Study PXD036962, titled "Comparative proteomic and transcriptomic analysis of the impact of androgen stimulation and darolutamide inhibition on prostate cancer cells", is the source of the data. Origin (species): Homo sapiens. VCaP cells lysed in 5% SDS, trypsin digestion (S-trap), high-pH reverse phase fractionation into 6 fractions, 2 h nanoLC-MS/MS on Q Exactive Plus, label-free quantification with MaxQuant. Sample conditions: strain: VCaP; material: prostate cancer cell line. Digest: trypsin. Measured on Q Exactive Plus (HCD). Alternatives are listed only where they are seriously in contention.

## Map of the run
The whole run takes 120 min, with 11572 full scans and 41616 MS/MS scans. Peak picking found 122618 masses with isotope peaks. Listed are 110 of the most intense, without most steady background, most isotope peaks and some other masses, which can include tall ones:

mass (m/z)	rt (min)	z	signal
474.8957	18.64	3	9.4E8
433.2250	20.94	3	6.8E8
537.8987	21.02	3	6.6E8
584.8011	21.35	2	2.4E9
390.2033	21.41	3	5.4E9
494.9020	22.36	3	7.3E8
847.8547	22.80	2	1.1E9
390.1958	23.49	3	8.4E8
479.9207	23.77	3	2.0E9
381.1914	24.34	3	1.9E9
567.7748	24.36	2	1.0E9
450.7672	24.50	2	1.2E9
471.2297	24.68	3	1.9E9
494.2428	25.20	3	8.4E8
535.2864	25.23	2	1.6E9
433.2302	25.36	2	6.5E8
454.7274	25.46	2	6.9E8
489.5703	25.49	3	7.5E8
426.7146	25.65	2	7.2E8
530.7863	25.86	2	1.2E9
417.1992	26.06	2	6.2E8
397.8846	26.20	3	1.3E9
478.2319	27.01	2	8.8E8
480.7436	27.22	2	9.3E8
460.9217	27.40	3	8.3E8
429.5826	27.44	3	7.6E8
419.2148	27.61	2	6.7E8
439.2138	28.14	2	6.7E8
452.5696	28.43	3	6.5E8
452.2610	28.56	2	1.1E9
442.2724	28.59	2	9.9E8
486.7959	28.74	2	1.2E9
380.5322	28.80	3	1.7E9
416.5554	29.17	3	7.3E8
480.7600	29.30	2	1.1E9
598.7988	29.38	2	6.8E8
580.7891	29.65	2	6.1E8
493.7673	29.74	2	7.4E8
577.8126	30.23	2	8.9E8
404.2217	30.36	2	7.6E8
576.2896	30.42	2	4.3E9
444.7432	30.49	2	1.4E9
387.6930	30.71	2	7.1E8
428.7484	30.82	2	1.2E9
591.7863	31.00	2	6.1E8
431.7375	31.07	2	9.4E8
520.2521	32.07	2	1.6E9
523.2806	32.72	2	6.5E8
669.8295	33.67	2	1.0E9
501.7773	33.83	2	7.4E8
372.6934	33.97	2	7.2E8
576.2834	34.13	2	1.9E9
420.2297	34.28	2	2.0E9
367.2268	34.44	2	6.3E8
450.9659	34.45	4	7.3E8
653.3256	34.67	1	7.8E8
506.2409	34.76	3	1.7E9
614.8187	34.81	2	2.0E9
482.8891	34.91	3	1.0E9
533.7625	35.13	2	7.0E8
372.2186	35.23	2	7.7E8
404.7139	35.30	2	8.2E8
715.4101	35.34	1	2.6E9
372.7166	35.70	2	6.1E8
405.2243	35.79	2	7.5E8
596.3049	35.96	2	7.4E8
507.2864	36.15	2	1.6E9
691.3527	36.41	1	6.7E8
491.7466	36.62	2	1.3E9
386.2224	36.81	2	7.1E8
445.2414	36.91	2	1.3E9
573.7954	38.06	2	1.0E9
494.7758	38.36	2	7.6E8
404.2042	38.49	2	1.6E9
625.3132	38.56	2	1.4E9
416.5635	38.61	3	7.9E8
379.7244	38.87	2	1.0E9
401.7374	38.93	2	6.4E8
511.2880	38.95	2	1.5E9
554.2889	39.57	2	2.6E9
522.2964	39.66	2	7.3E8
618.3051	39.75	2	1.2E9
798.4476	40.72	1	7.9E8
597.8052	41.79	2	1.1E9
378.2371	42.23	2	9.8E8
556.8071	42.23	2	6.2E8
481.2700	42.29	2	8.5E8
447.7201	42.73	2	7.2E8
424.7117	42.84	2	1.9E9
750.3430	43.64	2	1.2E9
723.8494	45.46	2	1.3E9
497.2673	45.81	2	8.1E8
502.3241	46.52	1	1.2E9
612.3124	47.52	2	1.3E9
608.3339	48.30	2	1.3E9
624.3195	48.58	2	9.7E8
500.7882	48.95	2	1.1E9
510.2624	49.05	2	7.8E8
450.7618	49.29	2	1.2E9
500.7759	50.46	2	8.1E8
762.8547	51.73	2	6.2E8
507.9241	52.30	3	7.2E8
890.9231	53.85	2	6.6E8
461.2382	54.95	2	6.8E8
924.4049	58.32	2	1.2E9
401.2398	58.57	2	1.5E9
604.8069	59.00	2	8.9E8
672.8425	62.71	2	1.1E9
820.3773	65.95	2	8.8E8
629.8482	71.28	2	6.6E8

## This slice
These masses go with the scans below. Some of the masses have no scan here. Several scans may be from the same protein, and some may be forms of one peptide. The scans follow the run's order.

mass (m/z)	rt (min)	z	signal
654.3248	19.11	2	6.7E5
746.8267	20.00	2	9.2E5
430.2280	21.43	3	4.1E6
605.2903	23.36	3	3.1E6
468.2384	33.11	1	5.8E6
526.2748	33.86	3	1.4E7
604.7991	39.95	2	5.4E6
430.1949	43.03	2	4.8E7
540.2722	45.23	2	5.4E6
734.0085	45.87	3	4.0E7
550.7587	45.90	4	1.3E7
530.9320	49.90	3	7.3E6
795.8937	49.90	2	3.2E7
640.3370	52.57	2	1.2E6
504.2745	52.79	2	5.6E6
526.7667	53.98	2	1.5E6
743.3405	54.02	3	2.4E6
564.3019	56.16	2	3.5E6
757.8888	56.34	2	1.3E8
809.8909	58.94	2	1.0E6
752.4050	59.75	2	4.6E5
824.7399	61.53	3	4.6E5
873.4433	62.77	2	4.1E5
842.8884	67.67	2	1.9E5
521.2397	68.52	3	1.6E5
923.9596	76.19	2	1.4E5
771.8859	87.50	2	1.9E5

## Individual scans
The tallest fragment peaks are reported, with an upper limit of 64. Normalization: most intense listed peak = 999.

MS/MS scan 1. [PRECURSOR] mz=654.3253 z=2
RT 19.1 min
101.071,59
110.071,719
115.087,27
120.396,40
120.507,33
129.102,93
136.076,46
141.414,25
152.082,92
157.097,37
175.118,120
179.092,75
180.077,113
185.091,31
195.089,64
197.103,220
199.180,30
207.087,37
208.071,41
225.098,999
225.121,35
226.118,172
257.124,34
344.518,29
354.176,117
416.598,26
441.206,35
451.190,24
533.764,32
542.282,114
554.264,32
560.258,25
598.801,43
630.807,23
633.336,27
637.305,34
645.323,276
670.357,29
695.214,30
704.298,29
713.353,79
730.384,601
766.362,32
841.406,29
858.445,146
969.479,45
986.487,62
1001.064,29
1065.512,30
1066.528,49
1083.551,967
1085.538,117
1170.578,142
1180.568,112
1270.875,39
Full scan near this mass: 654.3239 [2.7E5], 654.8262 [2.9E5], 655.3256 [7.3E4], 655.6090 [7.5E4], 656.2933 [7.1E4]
Marked peaks: 175.118 y1; 633.336 y6; 730.384 y7; 858.445 y8; 986.487 y9; 1083.551 y10; 542.282 y10 2+; 1170.578 y11; 225.098 b2; 713.353 y7-NH3; 841.406 y8-NH3; 969.479 y9-NH3; 1066.528 y10-NH3; 533.764 y10-NH3 2+; 207.087 b2-H2O; 560.258 b5-H2O; 197.103 a2; 645.323 parent-H2O 2+; 157.097 internal SP-CO; 185.091 internal SP; 226.118 internal PQ; 257.124 internal QQ; 354.176 internal PQQ; 441.206 internal SPQQ; 101.071 Q immonium; 110.071 H immonium
Leading candidate: HSPQQPSNGSLR 0.99
From: Tight junction protein 1 (TJP1, Q07157)

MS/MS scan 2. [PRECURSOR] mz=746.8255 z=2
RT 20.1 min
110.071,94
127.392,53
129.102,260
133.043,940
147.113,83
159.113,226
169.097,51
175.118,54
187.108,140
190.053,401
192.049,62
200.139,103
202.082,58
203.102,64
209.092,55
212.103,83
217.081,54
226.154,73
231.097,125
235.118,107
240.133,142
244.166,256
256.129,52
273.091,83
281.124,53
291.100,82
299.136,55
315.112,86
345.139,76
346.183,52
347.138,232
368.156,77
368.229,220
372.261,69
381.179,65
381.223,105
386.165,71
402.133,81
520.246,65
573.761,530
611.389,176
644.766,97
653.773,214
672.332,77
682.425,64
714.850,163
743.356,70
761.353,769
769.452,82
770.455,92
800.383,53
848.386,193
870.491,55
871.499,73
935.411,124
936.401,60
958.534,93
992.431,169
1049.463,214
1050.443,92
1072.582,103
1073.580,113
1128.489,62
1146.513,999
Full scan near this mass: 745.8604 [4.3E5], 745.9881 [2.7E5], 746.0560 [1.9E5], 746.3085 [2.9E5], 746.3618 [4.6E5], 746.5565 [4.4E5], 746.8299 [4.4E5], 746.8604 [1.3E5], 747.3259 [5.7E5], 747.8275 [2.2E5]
Marked peaks: 175.118 y1; 346.183 y4; 520.246 y6; 761.353 y9; 381.179 y9 2+; 848.386 y10; 935.411 y11; 992.431 y12; 1049.463 y13; 1146.513 y14; 573.761 y14 2+; 653.773 y15 2+; 187.108 b2; 347.138 b3; 1128.489 y14-H2O; 644.766 y15-H2O 2+; 169.097 b2-H2O; 159.113 a2; 202.082 internal GGS; 212.103 internal PGG; 299.136 internal PGGS; 315.112 internal C(+57.02)PG; 386.165 internal PGGSS; 133.043 C(cam) immonium
Leading candidate: SVC(+57.02)PGGSSPGSSSGGGR 0.99
From: Ankyrin repeat domain-containing protein SOWAHC (SOWAHC, Q53LP3)

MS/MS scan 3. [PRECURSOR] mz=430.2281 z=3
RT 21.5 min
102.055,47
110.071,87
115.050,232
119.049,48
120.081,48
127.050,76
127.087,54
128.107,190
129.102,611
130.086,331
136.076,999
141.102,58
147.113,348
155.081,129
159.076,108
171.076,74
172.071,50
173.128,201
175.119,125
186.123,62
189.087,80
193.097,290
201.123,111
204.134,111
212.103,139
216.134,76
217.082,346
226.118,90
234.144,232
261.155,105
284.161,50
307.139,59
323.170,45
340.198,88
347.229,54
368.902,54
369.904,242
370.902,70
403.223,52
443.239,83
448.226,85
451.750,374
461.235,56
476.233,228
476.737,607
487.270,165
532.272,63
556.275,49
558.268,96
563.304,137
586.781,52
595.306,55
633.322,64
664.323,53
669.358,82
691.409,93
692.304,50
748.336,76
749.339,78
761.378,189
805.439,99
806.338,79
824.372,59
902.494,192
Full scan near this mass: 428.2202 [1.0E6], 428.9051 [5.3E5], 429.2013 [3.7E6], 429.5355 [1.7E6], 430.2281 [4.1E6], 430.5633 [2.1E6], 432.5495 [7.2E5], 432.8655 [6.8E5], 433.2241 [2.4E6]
Marked peaks: 147.113 y1; 234.144 y2; 347.229 y3; 563.304 y5; 805.439 y7; 403.223 y7 2+; 902.494 y8; 451.750 y8 2+; 487.270 y9 2+; 595.306 y11 2+; 201.123 b2; 129.102 y1-H2O; 130.086 y1-NH3; 216.134 y2-H2O; 443.239 y8-NH3 2+; 173.128 a2; 340.198 internal PNK; 556.275 internal PNKSE; 669.358 internal PNKSEI; 102.055 E immonium
Leading candidate: VTDAPNKSEISK 0.99
From: C-Jun-amino-terminal kinase-interacting protein 4 (SPAG9, O60271)

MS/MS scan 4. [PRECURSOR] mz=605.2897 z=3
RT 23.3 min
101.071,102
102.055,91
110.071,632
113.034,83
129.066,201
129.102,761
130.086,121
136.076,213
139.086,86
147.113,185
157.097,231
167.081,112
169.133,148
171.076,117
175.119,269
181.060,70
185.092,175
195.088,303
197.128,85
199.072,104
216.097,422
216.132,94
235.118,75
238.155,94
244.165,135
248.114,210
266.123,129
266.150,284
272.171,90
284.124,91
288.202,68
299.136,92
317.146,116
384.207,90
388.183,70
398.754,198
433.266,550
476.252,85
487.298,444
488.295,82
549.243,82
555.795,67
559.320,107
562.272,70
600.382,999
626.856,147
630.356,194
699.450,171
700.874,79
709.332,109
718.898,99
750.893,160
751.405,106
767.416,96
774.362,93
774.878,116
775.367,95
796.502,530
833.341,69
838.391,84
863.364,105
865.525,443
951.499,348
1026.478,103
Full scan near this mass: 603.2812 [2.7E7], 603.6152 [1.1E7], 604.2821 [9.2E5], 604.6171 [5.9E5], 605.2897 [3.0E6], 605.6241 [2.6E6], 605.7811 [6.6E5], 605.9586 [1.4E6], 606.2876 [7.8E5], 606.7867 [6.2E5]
Marked peaks: 175.119 y1; 559.320 y5; 630.356 y6; 767.416 y7; 384.207 y7 2+; 951.499 y9; 476.252 y9 2+; 774.878 y15 2+; 195.088 b2; 266.123 b3; 549.243 b6; 863.364 b9; 248.114 b3-H2O; 284.124 internal PGE; 101.071 Q immonium; 102.055 E immonium; 110.071 H immonium
Leading candidate: HGAPGEEGQPSHAALAER 0.90
From: Speckle targeted PIP5K1A-regulated poly(A) polymerase (TUT1, Q9H6E5)

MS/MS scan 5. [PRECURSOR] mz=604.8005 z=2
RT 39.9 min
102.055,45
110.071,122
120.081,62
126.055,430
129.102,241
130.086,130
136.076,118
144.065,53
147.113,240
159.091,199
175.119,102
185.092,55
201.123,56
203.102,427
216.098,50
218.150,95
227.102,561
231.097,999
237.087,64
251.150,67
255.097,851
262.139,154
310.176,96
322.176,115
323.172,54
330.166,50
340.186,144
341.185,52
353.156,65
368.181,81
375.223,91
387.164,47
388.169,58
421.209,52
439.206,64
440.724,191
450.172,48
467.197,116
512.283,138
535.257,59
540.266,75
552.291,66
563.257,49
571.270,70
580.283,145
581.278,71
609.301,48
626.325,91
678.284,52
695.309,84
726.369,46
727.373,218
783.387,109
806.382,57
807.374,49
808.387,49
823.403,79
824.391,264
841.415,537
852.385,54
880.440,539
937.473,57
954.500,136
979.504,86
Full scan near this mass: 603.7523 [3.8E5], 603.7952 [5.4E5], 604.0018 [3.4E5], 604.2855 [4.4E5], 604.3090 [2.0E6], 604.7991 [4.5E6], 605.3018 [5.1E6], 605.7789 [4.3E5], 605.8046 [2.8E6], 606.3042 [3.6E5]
Marked peaks: 147.113 y1; 262.139 y2; 375.223 y3; 512.283 y4; 626.325 y5; 727.373 y6; 841.415 y7; 421.209 y7 2+; 954.500 y8; 126.055 b1; 255.097 b2; 368.181 b3; 129.102 y1-H2O; 130.086 y1-NH3; 609.301 y5-NH3; 823.403 y7-H2O; 824.391 y7-NH3; 937.473 y8-NH3; 237.087 b2-H2O; 227.102 a2; 340.186 a3; 216.098 internal NT; 251.150 internal HL; 353.156 internal TNH; 467.197 internal NTNH; 102.055 E immonium; 110.071 H immonium
Leading candidate: (+27.99)-PEINTNHLDK 0.85
From: Isopentenyl-diphosphate Delta-isomerase 1 (IDI1, Q13907)

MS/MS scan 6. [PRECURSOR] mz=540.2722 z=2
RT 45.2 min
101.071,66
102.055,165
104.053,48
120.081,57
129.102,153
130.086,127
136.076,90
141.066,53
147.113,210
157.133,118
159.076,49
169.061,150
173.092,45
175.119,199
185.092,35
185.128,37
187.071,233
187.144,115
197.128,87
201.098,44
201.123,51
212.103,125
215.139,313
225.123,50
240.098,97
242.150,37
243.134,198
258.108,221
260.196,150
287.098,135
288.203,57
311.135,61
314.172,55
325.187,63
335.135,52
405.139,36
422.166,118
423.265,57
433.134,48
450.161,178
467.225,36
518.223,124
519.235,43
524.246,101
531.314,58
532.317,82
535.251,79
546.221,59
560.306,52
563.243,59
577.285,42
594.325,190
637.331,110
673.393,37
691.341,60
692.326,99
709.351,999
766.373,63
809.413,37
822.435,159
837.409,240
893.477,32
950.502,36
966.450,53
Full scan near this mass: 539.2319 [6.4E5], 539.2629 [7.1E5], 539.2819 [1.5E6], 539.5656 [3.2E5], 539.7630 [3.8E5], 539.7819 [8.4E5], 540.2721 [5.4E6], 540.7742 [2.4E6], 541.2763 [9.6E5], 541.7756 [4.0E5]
Marked peaks: 147.113 y1; 260.196 y2; 594.325 y5; 709.351 y6; 822.435 y7; 893.477 y8; 950.502 y9; 187.071 b2; 258.108 b3; 129.102 y1-H2O; 130.086 y1-NH3; 692.326 y6-NH3; 169.061 b2-H2O; 240.098 b3-H2O; 102.055 a1; 159.076 a2; 157.133 internal AL-CO; 185.128 internal AL; 242.150 internal GAL; 287.098 internal N(+0.98)GN; 335.135 internal GNY; 450.161 internal N(+0.98)GNY; 136.076 Y immonium
Leading candidate: EGALN(+0.98)GNYLK 0.98
From: Formin-binding protein 4 (FNBP4, Q8N3X1)

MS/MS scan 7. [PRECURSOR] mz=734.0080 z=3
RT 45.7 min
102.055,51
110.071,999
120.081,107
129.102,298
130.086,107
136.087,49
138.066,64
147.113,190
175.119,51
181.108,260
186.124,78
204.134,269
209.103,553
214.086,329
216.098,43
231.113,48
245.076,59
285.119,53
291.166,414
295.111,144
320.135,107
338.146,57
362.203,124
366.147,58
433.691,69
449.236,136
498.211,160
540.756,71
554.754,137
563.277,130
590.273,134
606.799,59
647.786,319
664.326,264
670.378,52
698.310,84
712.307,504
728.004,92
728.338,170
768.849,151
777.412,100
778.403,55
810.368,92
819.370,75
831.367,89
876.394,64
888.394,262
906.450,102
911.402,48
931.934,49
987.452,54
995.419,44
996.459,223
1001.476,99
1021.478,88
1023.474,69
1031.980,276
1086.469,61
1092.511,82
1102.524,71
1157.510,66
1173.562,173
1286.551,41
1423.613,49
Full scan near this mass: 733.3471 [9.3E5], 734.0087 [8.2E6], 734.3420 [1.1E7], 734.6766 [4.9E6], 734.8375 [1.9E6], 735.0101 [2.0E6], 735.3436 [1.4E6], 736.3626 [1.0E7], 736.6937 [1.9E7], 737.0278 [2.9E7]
Marked peaks: 147.113 y1; 204.134 y2; 291.166 y3; 362.203 y4; 449.236 y5; 563.277 y6; 664.326 y7; 777.412 y8; 906.450 y9; 1021.478 y10; 1092.511 y11; 931.934 y17 2+; 996.459 y18 2+; 1031.980 y19 2+; 209.103 b2; 338.146 b3; 433.691 b7 2+; 995.419 b8; 498.211 b8 2+; 554.754 b9 2+; 590.273 b10 2+; 647.786 b11 2+; 1423.613 b12; 712.307 b12 2+; 768.849 b13 2+; 819.370 b14 2+; 876.394 b15 2+; 129.102 y1-H2O; 130.086 y1-NH3; 186.124 y2-H2O; 987.452 y18-H2O 2+; 1023.474 y19-NH3 2+; 320.135 b3-H2O; 810.368 b14-H2O 2+; 911.402 b16-NH3 2+; 181.108 a2; 728.004 parent-H2O 3+; 728.338 parent-NH3 3+; 216.098 internal TN; 245.076 internal DE; 102.055 E immonium; 110.071 H immonium
Leading candidate: HAEQERDELADEITNSASGK 0.99
From: Myosin-10 (MYH10, P35580)

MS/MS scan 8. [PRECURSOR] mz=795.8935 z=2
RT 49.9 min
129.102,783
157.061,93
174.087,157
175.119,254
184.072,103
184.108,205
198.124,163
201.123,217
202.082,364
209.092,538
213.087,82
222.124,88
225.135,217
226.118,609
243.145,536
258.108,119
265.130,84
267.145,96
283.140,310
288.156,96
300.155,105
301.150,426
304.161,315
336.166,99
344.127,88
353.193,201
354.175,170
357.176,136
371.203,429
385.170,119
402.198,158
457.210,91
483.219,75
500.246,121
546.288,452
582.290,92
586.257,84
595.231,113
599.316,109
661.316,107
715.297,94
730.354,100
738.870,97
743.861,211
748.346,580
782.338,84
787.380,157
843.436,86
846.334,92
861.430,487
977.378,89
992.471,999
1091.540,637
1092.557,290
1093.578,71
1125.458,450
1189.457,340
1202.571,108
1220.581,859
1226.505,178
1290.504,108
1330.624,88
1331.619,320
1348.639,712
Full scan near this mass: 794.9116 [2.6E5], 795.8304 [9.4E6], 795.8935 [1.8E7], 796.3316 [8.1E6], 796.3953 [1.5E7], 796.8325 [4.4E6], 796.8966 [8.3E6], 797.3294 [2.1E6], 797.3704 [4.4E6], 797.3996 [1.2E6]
Marked peaks: 175.119 y1; 304.161 y2; 546.288 y4; 661.316 y5; 748.346 y6; 861.430 y7; 992.471 y8; 1091.540 y9; 1220.581 y10; 1348.639 y11; 738.870 y12 2+; 243.145 b2; 371.203 b3; 500.246 b4; 599.316 b5; 730.354 b6; 843.436 b7; 1202.571 y10-H2O; 1330.624 y11-H2O; 1331.619 y11-NH3; 225.135 b2-H2O; 226.118 b2-NH3; 353.193 b3-H2O; 354.175 b3-NH3; 483.219 b4-NH3; 582.290 b5-NH3; 787.380 parent-NH3 2+; 201.123 internal IS; 258.108 internal QE; 357.176 internal QEV
Leading candidate: NKQEVMISDLEER 0.99
From: Myosin-10 (MYH10, P35580)
Further peaks fit a co-eluting peptide: NSVTPDMMEEM(+15.99)YK (2+), giving 202.082 b2; 301.150 b3; 402.198 b4; 457.210 y3; 586.257 y4; 715.297 y5; 846.334 y6; 977.378 y7; 1189.457 y9; 1290.504 y10

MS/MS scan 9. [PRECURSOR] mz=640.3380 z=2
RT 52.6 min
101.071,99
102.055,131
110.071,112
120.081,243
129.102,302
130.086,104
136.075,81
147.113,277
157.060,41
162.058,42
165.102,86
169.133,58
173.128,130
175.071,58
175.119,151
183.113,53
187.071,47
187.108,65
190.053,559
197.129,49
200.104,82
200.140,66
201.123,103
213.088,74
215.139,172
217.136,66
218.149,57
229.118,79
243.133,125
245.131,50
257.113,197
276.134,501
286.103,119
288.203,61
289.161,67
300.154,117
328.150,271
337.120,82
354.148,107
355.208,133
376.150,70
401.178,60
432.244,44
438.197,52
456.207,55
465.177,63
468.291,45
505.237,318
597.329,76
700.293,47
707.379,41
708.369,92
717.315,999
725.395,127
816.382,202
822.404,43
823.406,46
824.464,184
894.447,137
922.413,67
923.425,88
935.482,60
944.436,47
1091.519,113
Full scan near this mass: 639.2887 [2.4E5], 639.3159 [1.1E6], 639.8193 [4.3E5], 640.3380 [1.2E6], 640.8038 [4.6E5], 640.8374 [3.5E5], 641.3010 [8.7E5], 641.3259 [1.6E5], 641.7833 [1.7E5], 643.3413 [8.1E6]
Marked peaks: 147.113 y1; 218.149 y2; 355.208 y3; 468.291 y4; 597.329 y5; 725.395 y6; 824.464 y7; 257.113 b2; 328.150 b3; 456.207 b4; 129.102 y1-H2O; 130.086 y1-NH3; 200.140 y2-H2O; 201.123 y2-NH3; 707.379 y6-H2O; 708.369 y6-NH3; 438.197 b4-H2O; 229.118 a2; 300.154 a3; 101.071 Q immonium; 102.055 E immonium; 110.071 H immonium
Leading candidate: (+27.99)-LDAQVQELHAK 0.85
From: Myosin-10 (MYH10, P35580)

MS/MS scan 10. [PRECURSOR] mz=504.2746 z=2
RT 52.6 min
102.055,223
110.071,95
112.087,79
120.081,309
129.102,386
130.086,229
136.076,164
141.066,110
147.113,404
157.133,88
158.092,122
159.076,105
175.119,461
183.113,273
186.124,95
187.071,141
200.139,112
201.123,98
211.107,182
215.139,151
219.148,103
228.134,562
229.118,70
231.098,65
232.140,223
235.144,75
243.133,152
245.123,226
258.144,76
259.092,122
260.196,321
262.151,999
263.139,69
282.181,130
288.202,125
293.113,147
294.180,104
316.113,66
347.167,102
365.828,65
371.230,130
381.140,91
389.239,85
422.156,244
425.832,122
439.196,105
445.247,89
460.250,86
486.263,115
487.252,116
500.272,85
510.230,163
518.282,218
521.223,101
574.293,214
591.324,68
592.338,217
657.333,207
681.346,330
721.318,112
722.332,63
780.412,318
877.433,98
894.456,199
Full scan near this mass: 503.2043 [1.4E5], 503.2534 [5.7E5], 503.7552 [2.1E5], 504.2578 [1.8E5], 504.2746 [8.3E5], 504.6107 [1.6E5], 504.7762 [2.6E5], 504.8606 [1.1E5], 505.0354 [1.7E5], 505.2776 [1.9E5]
Marked peaks: 147.113 y1; 260.196 y2; 389.239 y3; 518.282 y4; 681.346 y5; 780.412 y6; 894.456 y7; 228.134 b2; 129.102 y1-H2O; 130.086 y1-NH3; 371.230 y3-H2O; 500.272 y4-H2O; 877.433 y7-NH3; 211.107 b2-NH3; 200.139 a2; 422.156 internal YEE; 521.223 internal VYEE; 102.055 E immonium; 136.076 Y immonium
Leading candidate: LNVYEEIK 0.99
From: Interferon alpha/beta receptor 1 (IFNAR1, P17181)

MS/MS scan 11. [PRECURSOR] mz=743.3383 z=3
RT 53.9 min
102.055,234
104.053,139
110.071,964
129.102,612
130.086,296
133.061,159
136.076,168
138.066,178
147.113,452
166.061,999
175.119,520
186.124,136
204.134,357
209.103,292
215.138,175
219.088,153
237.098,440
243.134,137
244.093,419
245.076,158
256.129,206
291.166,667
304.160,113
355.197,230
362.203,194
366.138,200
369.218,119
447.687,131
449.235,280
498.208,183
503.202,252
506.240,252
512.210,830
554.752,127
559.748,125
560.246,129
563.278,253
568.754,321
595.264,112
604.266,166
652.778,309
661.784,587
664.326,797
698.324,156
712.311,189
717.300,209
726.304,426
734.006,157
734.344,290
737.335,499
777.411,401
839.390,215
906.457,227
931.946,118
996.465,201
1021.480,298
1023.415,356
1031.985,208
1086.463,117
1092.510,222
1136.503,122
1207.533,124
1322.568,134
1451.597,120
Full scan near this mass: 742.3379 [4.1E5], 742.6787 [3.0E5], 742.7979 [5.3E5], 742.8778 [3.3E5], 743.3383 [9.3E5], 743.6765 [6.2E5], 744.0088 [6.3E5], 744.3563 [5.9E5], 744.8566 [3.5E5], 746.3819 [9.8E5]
Compared with scan 7, this peptide measures about 27.99 Da heavier. Recurring here: that scan's y7, y8, y9, y10, y11, y17 2+, y18 2+ and y19 2+. Moved by the same mass, divided by the ion's charge: scan 7's b2 to 237.098, b3 to 366.138, b7 2+ to 447.687, b8 to 1023.415, b8 2+ to 512.210.
Marked peaks: 147.113 y1; 204.134 y2; 291.166 y3; 362.203 y4; 449.235 y5; 563.278 y6; 664.326 y7; 777.411 y8; 906.457 y9; 1021.480 y10; 1092.510 y11; 931.946 y17 2+; 996.465 y18 2+; 1031.985 y19 2+; 166.061 b1; 237.098 b2; 366.138 b3; 447.687 b7 2+; 1023.415 b8; 512.210 b8 2+; 1136.503 b9; 568.754 b9 2+; 1207.533 b10; 604.266 b10 2+; 1322.568 b11; 661.784 b11 2+; 1451.597 b12; 726.304 b12 2+; 129.102 y1-H2O; 130.086 y1-NH3; 186.124 y2-H2O; 219.088 b2-H2O; 503.202 b8-H2O 2+; 559.748 b9-H2O 2+; 595.264 b10-H2O 2+; 652.778 b11-H2O 2+; 717.300 b12-H2O 2+; 138.066 a1; 209.103 a2; 737.335 parent-H2O 3+; 215.138 internal IT; 243.134 internal EL; 245.076 internal DE; 102.055 E immonium; 110.071 H immonium; 560.246 b9-H2O 2+ iso1
Leading candidate: (+27.99)-HAEQERDELADEITNSASGK 0.90
From: Myosin-10 (MYH10, P35580)

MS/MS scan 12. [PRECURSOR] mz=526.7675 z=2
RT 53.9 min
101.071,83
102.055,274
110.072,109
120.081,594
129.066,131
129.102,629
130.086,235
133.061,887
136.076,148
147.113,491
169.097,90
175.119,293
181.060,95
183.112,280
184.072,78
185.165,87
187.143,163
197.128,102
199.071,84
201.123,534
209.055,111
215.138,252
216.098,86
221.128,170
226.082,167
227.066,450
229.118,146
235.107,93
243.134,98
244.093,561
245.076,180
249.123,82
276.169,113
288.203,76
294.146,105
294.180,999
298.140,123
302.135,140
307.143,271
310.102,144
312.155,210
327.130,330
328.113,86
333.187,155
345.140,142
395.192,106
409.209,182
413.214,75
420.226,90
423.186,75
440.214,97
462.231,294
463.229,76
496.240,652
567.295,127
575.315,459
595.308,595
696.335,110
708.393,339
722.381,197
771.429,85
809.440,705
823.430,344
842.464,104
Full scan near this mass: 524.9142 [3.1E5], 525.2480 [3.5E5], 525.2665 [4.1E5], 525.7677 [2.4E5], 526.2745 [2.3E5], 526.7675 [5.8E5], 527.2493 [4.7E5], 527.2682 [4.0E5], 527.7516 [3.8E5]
Marked peaks: 147.113 y1; 294.180 y2; 409.209 y3; 496.240 y4; 595.308 y5; 708.393 y6; 809.440 y7; 244.093 b2; 345.140 b3; 129.102 y1-H2O; 130.086 y1-NH3; 276.169 y2-H2O; 226.082 b2-H2O; 227.066 b2-NH3; 327.130 b3-H2O; 328.113 b3-NH3; 440.214 b4-H2O; 216.098 a2; 187.143 internal TL-CO; 197.128 internal TL-H2O; 215.138 internal TL; 302.135 internal VSD; 101.071 Q immonium; 120.081 F immonium
Leading candidate: DQTLVSDFK 0.99
From: tRNA N(3)-cytidine methyltransferase METTL6 (METTL6, Q8TCB7)

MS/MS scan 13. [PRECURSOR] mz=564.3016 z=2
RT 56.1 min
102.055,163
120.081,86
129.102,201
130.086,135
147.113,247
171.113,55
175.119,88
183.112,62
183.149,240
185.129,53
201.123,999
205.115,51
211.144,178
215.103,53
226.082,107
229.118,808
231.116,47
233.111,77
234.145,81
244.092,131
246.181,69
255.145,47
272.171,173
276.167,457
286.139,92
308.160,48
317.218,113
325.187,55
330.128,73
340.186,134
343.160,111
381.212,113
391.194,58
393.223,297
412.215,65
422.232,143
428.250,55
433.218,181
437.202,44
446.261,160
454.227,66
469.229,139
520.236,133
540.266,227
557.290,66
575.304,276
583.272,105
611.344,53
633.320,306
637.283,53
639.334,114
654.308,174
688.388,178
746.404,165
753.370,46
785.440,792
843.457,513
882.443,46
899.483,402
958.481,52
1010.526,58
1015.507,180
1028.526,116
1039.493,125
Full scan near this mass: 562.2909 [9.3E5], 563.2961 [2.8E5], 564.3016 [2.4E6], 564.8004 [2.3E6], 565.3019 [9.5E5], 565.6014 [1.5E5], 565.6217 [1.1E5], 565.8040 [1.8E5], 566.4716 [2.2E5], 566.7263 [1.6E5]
Marked peaks: 147.113 y1; 246.181 y2; 317.218 y3; 446.261 y4; 575.304 y5; 688.388 y6; 785.440 y7; 393.223 y7 2+; 899.483 y8; 1028.526 y9; 229.118 b2; 343.160 b3; 129.102 y1-H2O; 130.086 y1-NH3; 428.250 y4-H2O; 557.290 y5-H2O; 201.123 a2; 183.149 internal PL-CO; 211.144 internal PL; 226.082 internal EN-H2O; 244.092 internal EN; 325.187 internal NPL; 330.128 internal EEA; 340.186 internal PLE; 454.227 internal ENPL; 469.229 internal PLEE; 540.266 internal PLEEA; 639.334 internal PLEEAV; 102.055 E immonium
Leading candidate: VENPLEEAVK 0.99
From: N-alpha-acetyltransferase 16, NatA auxiliary subunit (NAA16, Q6N069)
Further peaks fit a co-eluting peptide: IGDPLLEDTR (2+), giving 171.113 b2; 175.119 y1; 276.167 y2; 286.139 b3; 391.194 y3; 520.236 y4; 633.320 y5; 746.404 y6; 843.457 y7; 958.481 y8; 1015.507 y9

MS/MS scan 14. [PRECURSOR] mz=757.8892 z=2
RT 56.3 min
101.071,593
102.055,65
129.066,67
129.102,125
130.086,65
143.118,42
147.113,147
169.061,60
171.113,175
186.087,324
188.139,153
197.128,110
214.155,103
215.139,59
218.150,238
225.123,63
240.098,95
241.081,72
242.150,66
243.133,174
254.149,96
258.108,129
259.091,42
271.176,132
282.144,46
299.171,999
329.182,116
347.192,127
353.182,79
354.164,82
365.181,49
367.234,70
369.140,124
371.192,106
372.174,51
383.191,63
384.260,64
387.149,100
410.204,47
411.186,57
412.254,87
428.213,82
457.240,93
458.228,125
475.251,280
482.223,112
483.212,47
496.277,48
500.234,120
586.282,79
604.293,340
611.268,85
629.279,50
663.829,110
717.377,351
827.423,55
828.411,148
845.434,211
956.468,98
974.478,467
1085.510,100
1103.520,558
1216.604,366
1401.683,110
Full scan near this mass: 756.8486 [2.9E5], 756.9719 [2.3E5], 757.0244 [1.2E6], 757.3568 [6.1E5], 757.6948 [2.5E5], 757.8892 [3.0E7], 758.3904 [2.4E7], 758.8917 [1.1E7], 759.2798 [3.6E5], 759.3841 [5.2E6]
Marked peaks: 147.113 y1; 218.150 y2; 347.192 y3; 475.251 y4; 604.293 y5; 717.377 y6; 845.434 y7; 974.478 y8; 1103.520 y9; 1216.604 y10; 1401.683 y12; 171.113 b2; 299.171 b3; 412.254 b4; 129.102 y1-H2O; 130.086 y1-NH3; 329.182 y3-H2O; 457.240 y4-H2O; 458.228 y4-NH3; 586.282 y5-H2O; 827.423 y7-H2O; 828.411 y7-NH3; 956.468 y8-H2O; 1085.510 y9-H2O; 663.829 y11-H2O 2+; 282.144 b3-NH3; 143.118 a2; 271.176 a3; 384.260 a4; 186.087 internal GQ; 214.155 internal QL-CO; 215.139 internal LE-CO; 225.123 internal LE-H2O; 240.098 internal EQ-H2O; 241.081 internal EE-H2O; 242.150 internal QL; 243.133 internal LE; 258.108 internal EQ; 259.091 internal EE; 353.182 internal QLE-H2O; 354.164 internal LEE-H2O; 369.140 internal EEQ-H2O; 371.192 internal QLE; 372.174 internal LEE; 387.149 internal EEQ; 428.213 internal GQLE; 500.234 internal QLEE; 101.071 Q immonium; 102.055 E immonium
Leading candidate: IGQLEEQLEQEAK 0.99
From: Myosin-10 (MYH10, P35580)

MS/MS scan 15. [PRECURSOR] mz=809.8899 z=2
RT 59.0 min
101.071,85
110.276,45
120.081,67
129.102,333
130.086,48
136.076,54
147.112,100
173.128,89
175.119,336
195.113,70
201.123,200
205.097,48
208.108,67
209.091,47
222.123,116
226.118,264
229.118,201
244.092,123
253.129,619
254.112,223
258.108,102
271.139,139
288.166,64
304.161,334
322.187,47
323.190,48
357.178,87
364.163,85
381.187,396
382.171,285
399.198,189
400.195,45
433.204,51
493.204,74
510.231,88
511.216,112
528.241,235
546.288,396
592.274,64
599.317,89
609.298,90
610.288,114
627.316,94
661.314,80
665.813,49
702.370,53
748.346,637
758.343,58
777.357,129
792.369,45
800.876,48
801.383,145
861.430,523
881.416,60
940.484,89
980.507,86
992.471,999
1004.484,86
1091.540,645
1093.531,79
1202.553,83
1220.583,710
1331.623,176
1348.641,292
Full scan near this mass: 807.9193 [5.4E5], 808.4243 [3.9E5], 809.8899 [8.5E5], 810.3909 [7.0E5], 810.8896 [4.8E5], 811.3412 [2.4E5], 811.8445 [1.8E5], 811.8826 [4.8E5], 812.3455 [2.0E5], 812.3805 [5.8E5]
Compared with scan 8, the neutral mass is about 27.99 Da heavier. The peaks in common include that scan's y4, y5, y6, y7, y8, y9, y10 and y11. Shifted by that mass: that scan's b2 to 271.139, b3 to 399.198, b4 to 528.241, b6 to 758.343.
Marked peaks: 175.119 y1; 304.161 y2; 433.204 y3; 546.288 y4; 661.314 y5; 748.346 y6; 861.430 y7; 992.471 y8; 1091.540 y9; 1220.583 y10; 1348.641 y11; 271.139 b2; 399.198 b3; 528.241 b4; 758.343 b6; 1331.623 y11-NH3; 665.813 y11-H2O 2+; 253.129 b2-H2O; 254.112 b2-NH3; 381.187 b3-H2O; 382.171 b3-NH3; 510.231 b4-H2O; 511.216 b4-NH3; 609.298 b5-H2O; 610.288 b5-NH3; 801.383 parent-NH3 2+; 173.128 internal IS-CO; 201.123 internal IS; 229.118 internal EV; 258.108 internal QE; 357.178 internal QEV; 101.071 Q immonium
Leading candidate: (+27.99)-NKQEVMISDLEER 0.90
From: Myosin-10 (MYH10, P35580)

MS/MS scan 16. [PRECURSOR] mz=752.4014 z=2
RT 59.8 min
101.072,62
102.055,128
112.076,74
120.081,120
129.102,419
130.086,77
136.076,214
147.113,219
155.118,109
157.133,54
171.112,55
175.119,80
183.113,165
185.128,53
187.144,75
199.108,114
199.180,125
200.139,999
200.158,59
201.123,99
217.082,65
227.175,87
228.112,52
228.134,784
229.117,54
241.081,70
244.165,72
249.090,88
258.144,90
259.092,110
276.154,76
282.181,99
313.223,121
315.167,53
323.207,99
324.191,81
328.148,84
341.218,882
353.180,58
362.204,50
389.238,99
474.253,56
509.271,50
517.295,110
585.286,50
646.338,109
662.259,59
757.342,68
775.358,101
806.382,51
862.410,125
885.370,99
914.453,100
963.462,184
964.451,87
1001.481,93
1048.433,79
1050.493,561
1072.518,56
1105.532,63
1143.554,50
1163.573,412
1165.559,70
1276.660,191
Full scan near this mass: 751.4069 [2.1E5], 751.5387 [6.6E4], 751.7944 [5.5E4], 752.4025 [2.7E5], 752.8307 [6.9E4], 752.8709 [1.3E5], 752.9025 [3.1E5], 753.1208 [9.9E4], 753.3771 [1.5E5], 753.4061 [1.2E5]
Marked peaks: 147.113 y1; 276.154 y2; 389.238 y3; 517.295 y4; 646.338 y5; 862.410 y7; 963.462 y8; 1050.493 y9; 1163.573 y10; 1276.660 y11; 228.134 b2; 341.218 b3; 129.102 y1-H2O; 130.086 y1-NH3; 258.144 y2-H2O; 323.207 b3-H2O; 324.191 b3-NH3; 200.139 a2; 313.223 a3; 183.113 internal LS-H2O; 199.180 internal LL-CO; 201.123 internal LS; 217.082 internal SE; 227.175 internal LL; 241.081 internal EE-H2O; 259.092 internal EE; 101.072 Q immonium; 102.055 E immonium
Leading candidate: NLLLSTSEEQIEK 0.99
From: Interferon alpha/beta receptor 1 (IFNAR1, P17181)

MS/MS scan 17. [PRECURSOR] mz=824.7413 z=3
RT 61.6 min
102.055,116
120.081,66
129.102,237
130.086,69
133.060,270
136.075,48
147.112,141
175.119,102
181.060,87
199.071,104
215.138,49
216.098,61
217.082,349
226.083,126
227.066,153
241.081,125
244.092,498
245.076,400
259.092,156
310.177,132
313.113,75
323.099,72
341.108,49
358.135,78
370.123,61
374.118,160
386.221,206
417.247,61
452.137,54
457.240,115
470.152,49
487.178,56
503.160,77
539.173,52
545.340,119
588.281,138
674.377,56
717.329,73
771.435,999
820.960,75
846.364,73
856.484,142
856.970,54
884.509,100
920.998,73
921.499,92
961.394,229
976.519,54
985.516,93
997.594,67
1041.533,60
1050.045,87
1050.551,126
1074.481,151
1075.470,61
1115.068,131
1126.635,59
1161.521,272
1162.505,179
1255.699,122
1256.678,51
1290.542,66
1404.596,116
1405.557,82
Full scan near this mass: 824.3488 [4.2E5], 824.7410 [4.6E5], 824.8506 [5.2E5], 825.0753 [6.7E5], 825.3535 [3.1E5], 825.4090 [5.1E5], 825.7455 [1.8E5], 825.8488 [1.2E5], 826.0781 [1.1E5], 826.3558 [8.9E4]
Marked peaks: 175.119 y1; 417.247 y3; 545.340 y4; 674.377 y5; 771.435 y6; 386.221 y6 2+; 884.509 y7; 997.594 y8; 1126.635 y9; 1255.699 y10; 820.960 y14 2+; 856.484 y15 2+; 920.998 y16 2+; 985.516 y17 2+; 1050.045 y18 2+; 245.076 b2; 374.118 b3; 503.160 b4; 976.519 y17-H2O 2+; 1041.533 y18-NH3 2+; 227.066 b2-H2O; 217.082 a2; 216.098 internal ASG; 241.081 internal EE-H2O; 259.092 internal EE; 102.055 E immonium; 921.499 y16 2+ iso1; 1050.551 y18 2+ iso1
Leading candidate: DEEEEEASGLKEELIPEKLER 0.99
From: N-alpha-acetyltransferase 16, NatA auxiliary subunit (NAA16, Q6N069)

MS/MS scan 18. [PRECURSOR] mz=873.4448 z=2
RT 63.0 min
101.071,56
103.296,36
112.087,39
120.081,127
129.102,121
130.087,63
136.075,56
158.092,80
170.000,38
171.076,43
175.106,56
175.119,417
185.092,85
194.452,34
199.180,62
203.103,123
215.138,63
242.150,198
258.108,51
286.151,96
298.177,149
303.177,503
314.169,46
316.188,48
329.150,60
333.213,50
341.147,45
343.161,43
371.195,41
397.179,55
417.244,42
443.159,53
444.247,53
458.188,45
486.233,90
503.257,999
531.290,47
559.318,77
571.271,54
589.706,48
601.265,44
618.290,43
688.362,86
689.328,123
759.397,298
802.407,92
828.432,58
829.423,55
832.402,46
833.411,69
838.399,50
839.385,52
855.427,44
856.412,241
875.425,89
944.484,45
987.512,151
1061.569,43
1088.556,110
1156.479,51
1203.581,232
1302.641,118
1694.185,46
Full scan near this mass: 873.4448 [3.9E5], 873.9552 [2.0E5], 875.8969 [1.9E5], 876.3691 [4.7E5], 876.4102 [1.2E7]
Marked peaks: 175.119 y1; 559.318 y5; 688.362 y6; 1088.556 y10; 1203.581 y11; 1302.641 y12; 203.103 b2; 316.188 b3; 444.247 b4; 759.397 b7; 987.512 b9; 158.092 y1-NH3; 286.151 y2-H2O; 856.412 y8-H2O; 185.092 b2-H2O; 298.177 b3-H2O; 175.106 a2; 314.169 internal AEL; 343.161 internal QVD; 101.071 Q immonium; 112.087 R-NH3 immonium
Leading candidate: TTLQVDTLN(+0.98)AELAAER 0.95
From: Myosin-10 (MYH10, P35580)

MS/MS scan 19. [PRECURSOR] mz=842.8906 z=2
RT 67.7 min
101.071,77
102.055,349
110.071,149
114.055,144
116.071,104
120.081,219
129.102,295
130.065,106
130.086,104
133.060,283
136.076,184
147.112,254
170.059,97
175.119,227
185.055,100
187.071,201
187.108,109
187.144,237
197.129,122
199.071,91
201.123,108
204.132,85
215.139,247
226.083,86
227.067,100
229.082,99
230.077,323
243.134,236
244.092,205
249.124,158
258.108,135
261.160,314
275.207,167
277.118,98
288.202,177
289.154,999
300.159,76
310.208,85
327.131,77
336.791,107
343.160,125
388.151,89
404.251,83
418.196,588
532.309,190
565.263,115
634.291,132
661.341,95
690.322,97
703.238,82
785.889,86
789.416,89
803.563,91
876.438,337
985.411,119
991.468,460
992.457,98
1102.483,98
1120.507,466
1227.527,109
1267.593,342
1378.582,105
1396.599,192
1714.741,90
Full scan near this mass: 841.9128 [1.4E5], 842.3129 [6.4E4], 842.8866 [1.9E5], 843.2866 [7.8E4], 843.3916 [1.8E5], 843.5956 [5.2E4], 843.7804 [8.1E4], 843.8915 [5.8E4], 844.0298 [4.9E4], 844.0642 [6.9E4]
Marked peaks: 147.112 y1; 275.207 y2; 404.251 y3; 532.309 y4; 661.341 y5; 789.416 y6; 876.438 y7; 991.468 y8; 1120.507 y9; 1267.593 y10; 634.291 y10 2+; 1396.599 y11; 289.154 b2; 418.196 b3; 565.263 b4; 129.102 y1-H2O; 130.086 y1-NH3; 1102.483 y9-H2O; 261.160 a2; 215.139 internal IE-CO; 243.134 internal IE; 249.124 internal EF-CO; 258.108 internal QE; 277.118 internal EF; 101.071 Q immonium; 102.055 E immonium; 120.081 F immonium
Leading candidate: (+27.99)-FIEFEDSQEQEKK 0.85
From: C-Jun-amino-terminal kinase-interacting protein 4 (SPAG9, O60271)

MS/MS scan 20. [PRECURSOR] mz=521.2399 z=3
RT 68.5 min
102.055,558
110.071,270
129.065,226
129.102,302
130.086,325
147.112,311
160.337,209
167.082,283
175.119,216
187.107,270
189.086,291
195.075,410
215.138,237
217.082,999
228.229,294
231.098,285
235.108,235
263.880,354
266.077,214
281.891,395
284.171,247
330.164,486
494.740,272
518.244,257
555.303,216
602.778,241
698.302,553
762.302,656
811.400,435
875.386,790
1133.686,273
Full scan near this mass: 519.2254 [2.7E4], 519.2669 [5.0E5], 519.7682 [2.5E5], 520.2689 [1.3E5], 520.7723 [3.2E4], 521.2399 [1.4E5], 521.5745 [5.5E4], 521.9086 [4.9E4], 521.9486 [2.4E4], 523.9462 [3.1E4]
Marked peaks: 147.112 y1; 284.171 y2; 518.244 y4; 762.302 y6; 875.386 y7; 494.740 y8 2+; 602.778 y10 2+; 129.102 y1-H2O; 130.086 y1-NH3; 102.055 a1; 231.098 a2; 330.164 a3; 187.107 internal VS; 189.086 internal SE-CO; 217.082 internal SE; 110.071 H immonium
Leading candidate: EEVSEILDEM(+15.99)SHK 0.99
From: Dihydroxyacetone phosphate acyltransferase (GNPAT, O15228)

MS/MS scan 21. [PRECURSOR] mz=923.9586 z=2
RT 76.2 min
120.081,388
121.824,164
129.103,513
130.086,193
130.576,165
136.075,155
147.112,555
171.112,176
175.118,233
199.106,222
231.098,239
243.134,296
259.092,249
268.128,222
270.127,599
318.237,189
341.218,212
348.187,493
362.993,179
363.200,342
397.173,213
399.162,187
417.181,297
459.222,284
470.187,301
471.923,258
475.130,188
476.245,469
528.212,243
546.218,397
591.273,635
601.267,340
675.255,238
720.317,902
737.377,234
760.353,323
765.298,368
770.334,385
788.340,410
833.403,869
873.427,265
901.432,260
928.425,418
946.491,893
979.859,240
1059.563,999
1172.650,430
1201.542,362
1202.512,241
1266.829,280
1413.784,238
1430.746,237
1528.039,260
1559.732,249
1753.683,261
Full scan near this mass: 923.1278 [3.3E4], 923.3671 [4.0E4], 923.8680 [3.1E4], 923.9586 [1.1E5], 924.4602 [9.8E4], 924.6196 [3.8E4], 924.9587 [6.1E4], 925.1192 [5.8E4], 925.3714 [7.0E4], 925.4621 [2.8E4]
Marked peaks: 147.112 y1; 348.187 y3; 476.245 y4; 591.273 y5; 720.317 y6; 833.403 y7; 946.491 y8; 1059.563 y9; 1172.650 y10; 1430.746 y12; 417.181 b3; 546.218 b4; 675.255 b5; 788.340 b6; 901.432 b7; 130.086 y1-NH3; 459.222 y4-NH3; 270.127 b2-H2O; 399.162 b3-H2O; 528.212 b4-H2O; 770.334 b6-H2O; 129.103 a1; 760.353 a6; 231.098 internal EE-CO; 243.134 internal EI; 259.092 internal EE
Leading candidate: (+27.99)-KMEEEILLLEDQNSK 0.90
From: Myosin-10 (MYH10, P35580)

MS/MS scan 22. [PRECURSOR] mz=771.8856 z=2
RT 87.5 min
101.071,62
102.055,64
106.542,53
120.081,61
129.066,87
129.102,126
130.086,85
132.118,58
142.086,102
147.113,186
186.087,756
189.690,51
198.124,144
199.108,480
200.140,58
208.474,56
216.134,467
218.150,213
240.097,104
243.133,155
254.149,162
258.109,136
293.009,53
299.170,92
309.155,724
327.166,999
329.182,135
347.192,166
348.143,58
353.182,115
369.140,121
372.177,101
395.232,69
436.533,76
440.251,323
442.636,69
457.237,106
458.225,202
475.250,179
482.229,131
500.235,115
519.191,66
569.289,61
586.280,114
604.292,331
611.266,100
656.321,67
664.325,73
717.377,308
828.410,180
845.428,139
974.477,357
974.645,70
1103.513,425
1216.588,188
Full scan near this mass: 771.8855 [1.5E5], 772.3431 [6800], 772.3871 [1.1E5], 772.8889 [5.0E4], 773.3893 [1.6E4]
Compared with scan 14, the neutral mass is about 27.99 Da heavier. The peaks in common include scan 14's y2, y3, y4, y5, y6, y7, y8 and y9. Moved by the same mass: that scan's b2 to 199.108, b3 to 327.166, b4 to 440.251.
Marked peaks: 147.113 y1; 218.150 y2; 347.192 y3; 475.250 y4; 604.292 y5; 717.377 y6; 845.428 y7; 974.477 y8; 1103.513 y9; 142.086 b1; 199.108 b2; 327.166 b3; 440.251 b4; 569.289 b5; 129.102 y1-H2O; 130.086 y1-NH3; 200.140 y2-H2O; 329.182 y3-H2O; 457.237 y4-H2O; 458.225 y4-NH3; 586.280 y5-H2O; 828.410 y7-NH3; 664.325 y11-NH3 2+; 309.155 b3-H2O; 299.170 a3; 186.087 internal GQ; 240.097 internal EQ-H2O; 243.133 internal LE; 258.109 internal EQ; 372.177 internal LEE; 500.235 internal QLEE; 101.071 Q immonium; 102.055 E immonium
Leading candidate: (+27.99)-IGQLEEQLEQEAK 0.85
From: Myosin-10 (MYH10, P35580)

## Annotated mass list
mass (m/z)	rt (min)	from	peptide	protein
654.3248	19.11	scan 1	HSPQQPSNGSLR	TJP1
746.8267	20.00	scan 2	SVC(+57.02)PGGSSPGSSSGGGR	SOWAHC
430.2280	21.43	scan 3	VTDAPNKSEISK	SPAG9
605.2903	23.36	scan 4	HGAPGEEGQPSHAALAER	TUT1
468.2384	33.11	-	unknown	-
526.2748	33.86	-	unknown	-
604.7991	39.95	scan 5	(+27.99)-PEINTNHLDK	IDI1
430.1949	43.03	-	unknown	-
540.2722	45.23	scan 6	EGALN(+0.98)GNYLK	FNBP4
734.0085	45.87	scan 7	HAEQERDELADEITNSASGK	MYH10
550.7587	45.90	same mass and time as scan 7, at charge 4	HAEQERDELADEITNSASGK	MYH10
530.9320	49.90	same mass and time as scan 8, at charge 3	NKQEVMISDLEER	MYH10
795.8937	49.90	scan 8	NKQEVMISDLEER	MYH10
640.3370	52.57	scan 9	(+27.99)-LDAQVQELHAK	MYH10
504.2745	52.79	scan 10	LNVYEEIK	IFNAR1
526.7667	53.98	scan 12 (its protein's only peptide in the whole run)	DQTLVSDFK	METTL6 (rests on one peptide)
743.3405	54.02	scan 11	(+27.99)-HAEQERDELADEITNSASGK	MYH10
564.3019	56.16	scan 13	VENPLEEAVK	NAA16
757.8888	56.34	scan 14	IGQLEEQLEQEAK	MYH10
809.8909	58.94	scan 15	(+27.99)-NKQEVMISDLEER	MYH10
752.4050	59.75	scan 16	NLLLSTSEEQIEK	IFNAR1
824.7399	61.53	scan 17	DEEEEEASGLKEELIPEKLER	NAA16
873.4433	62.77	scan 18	TTLQVDTLN(+0.98)AELAAER	MYH10
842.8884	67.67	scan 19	(+27.99)-FIEFEDSQEQEKK	SPAG9
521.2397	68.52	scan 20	EEVSEILDEM(+15.99)SHK	GNPAT
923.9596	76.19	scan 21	(+27.99)-KMEEEILLLEDQNSK	MYH10
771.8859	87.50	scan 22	(+27.99)-IGQLEEQLEQEAK	MYH10

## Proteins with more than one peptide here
- Scans 3 and 19: 2 peptides of C-Jun-amino-terminal kinase-interacting protein 4 (SPAG9, O60271). These scans cover residues 103-115 and 304-315 of its 1321 residues.
- Scans 7, 8, 9, 11, 14, 15, 18, 21 and 22: 6 peptides of Myosin-10 (MYH10, P35580). These scans cover residues 982-996, 1030-1042, 1257-1267, 1705-1724, 1762-1777 and 1823-1835 of its 1976 residues.
- Scans 10 and 16: 2 peptides of Interferon alpha/beta receptor 1 (IFNAR1, P17181). These scans cover residues 94-101 and 489-501 of its 557 residues.
- Scans 13 and 17: 2 peptides of N-alpha-acetyltransferase 16, NatA auxiliary subunit (NAA16, Q6N069). These scans cover residues 629-659 of its 864 residues.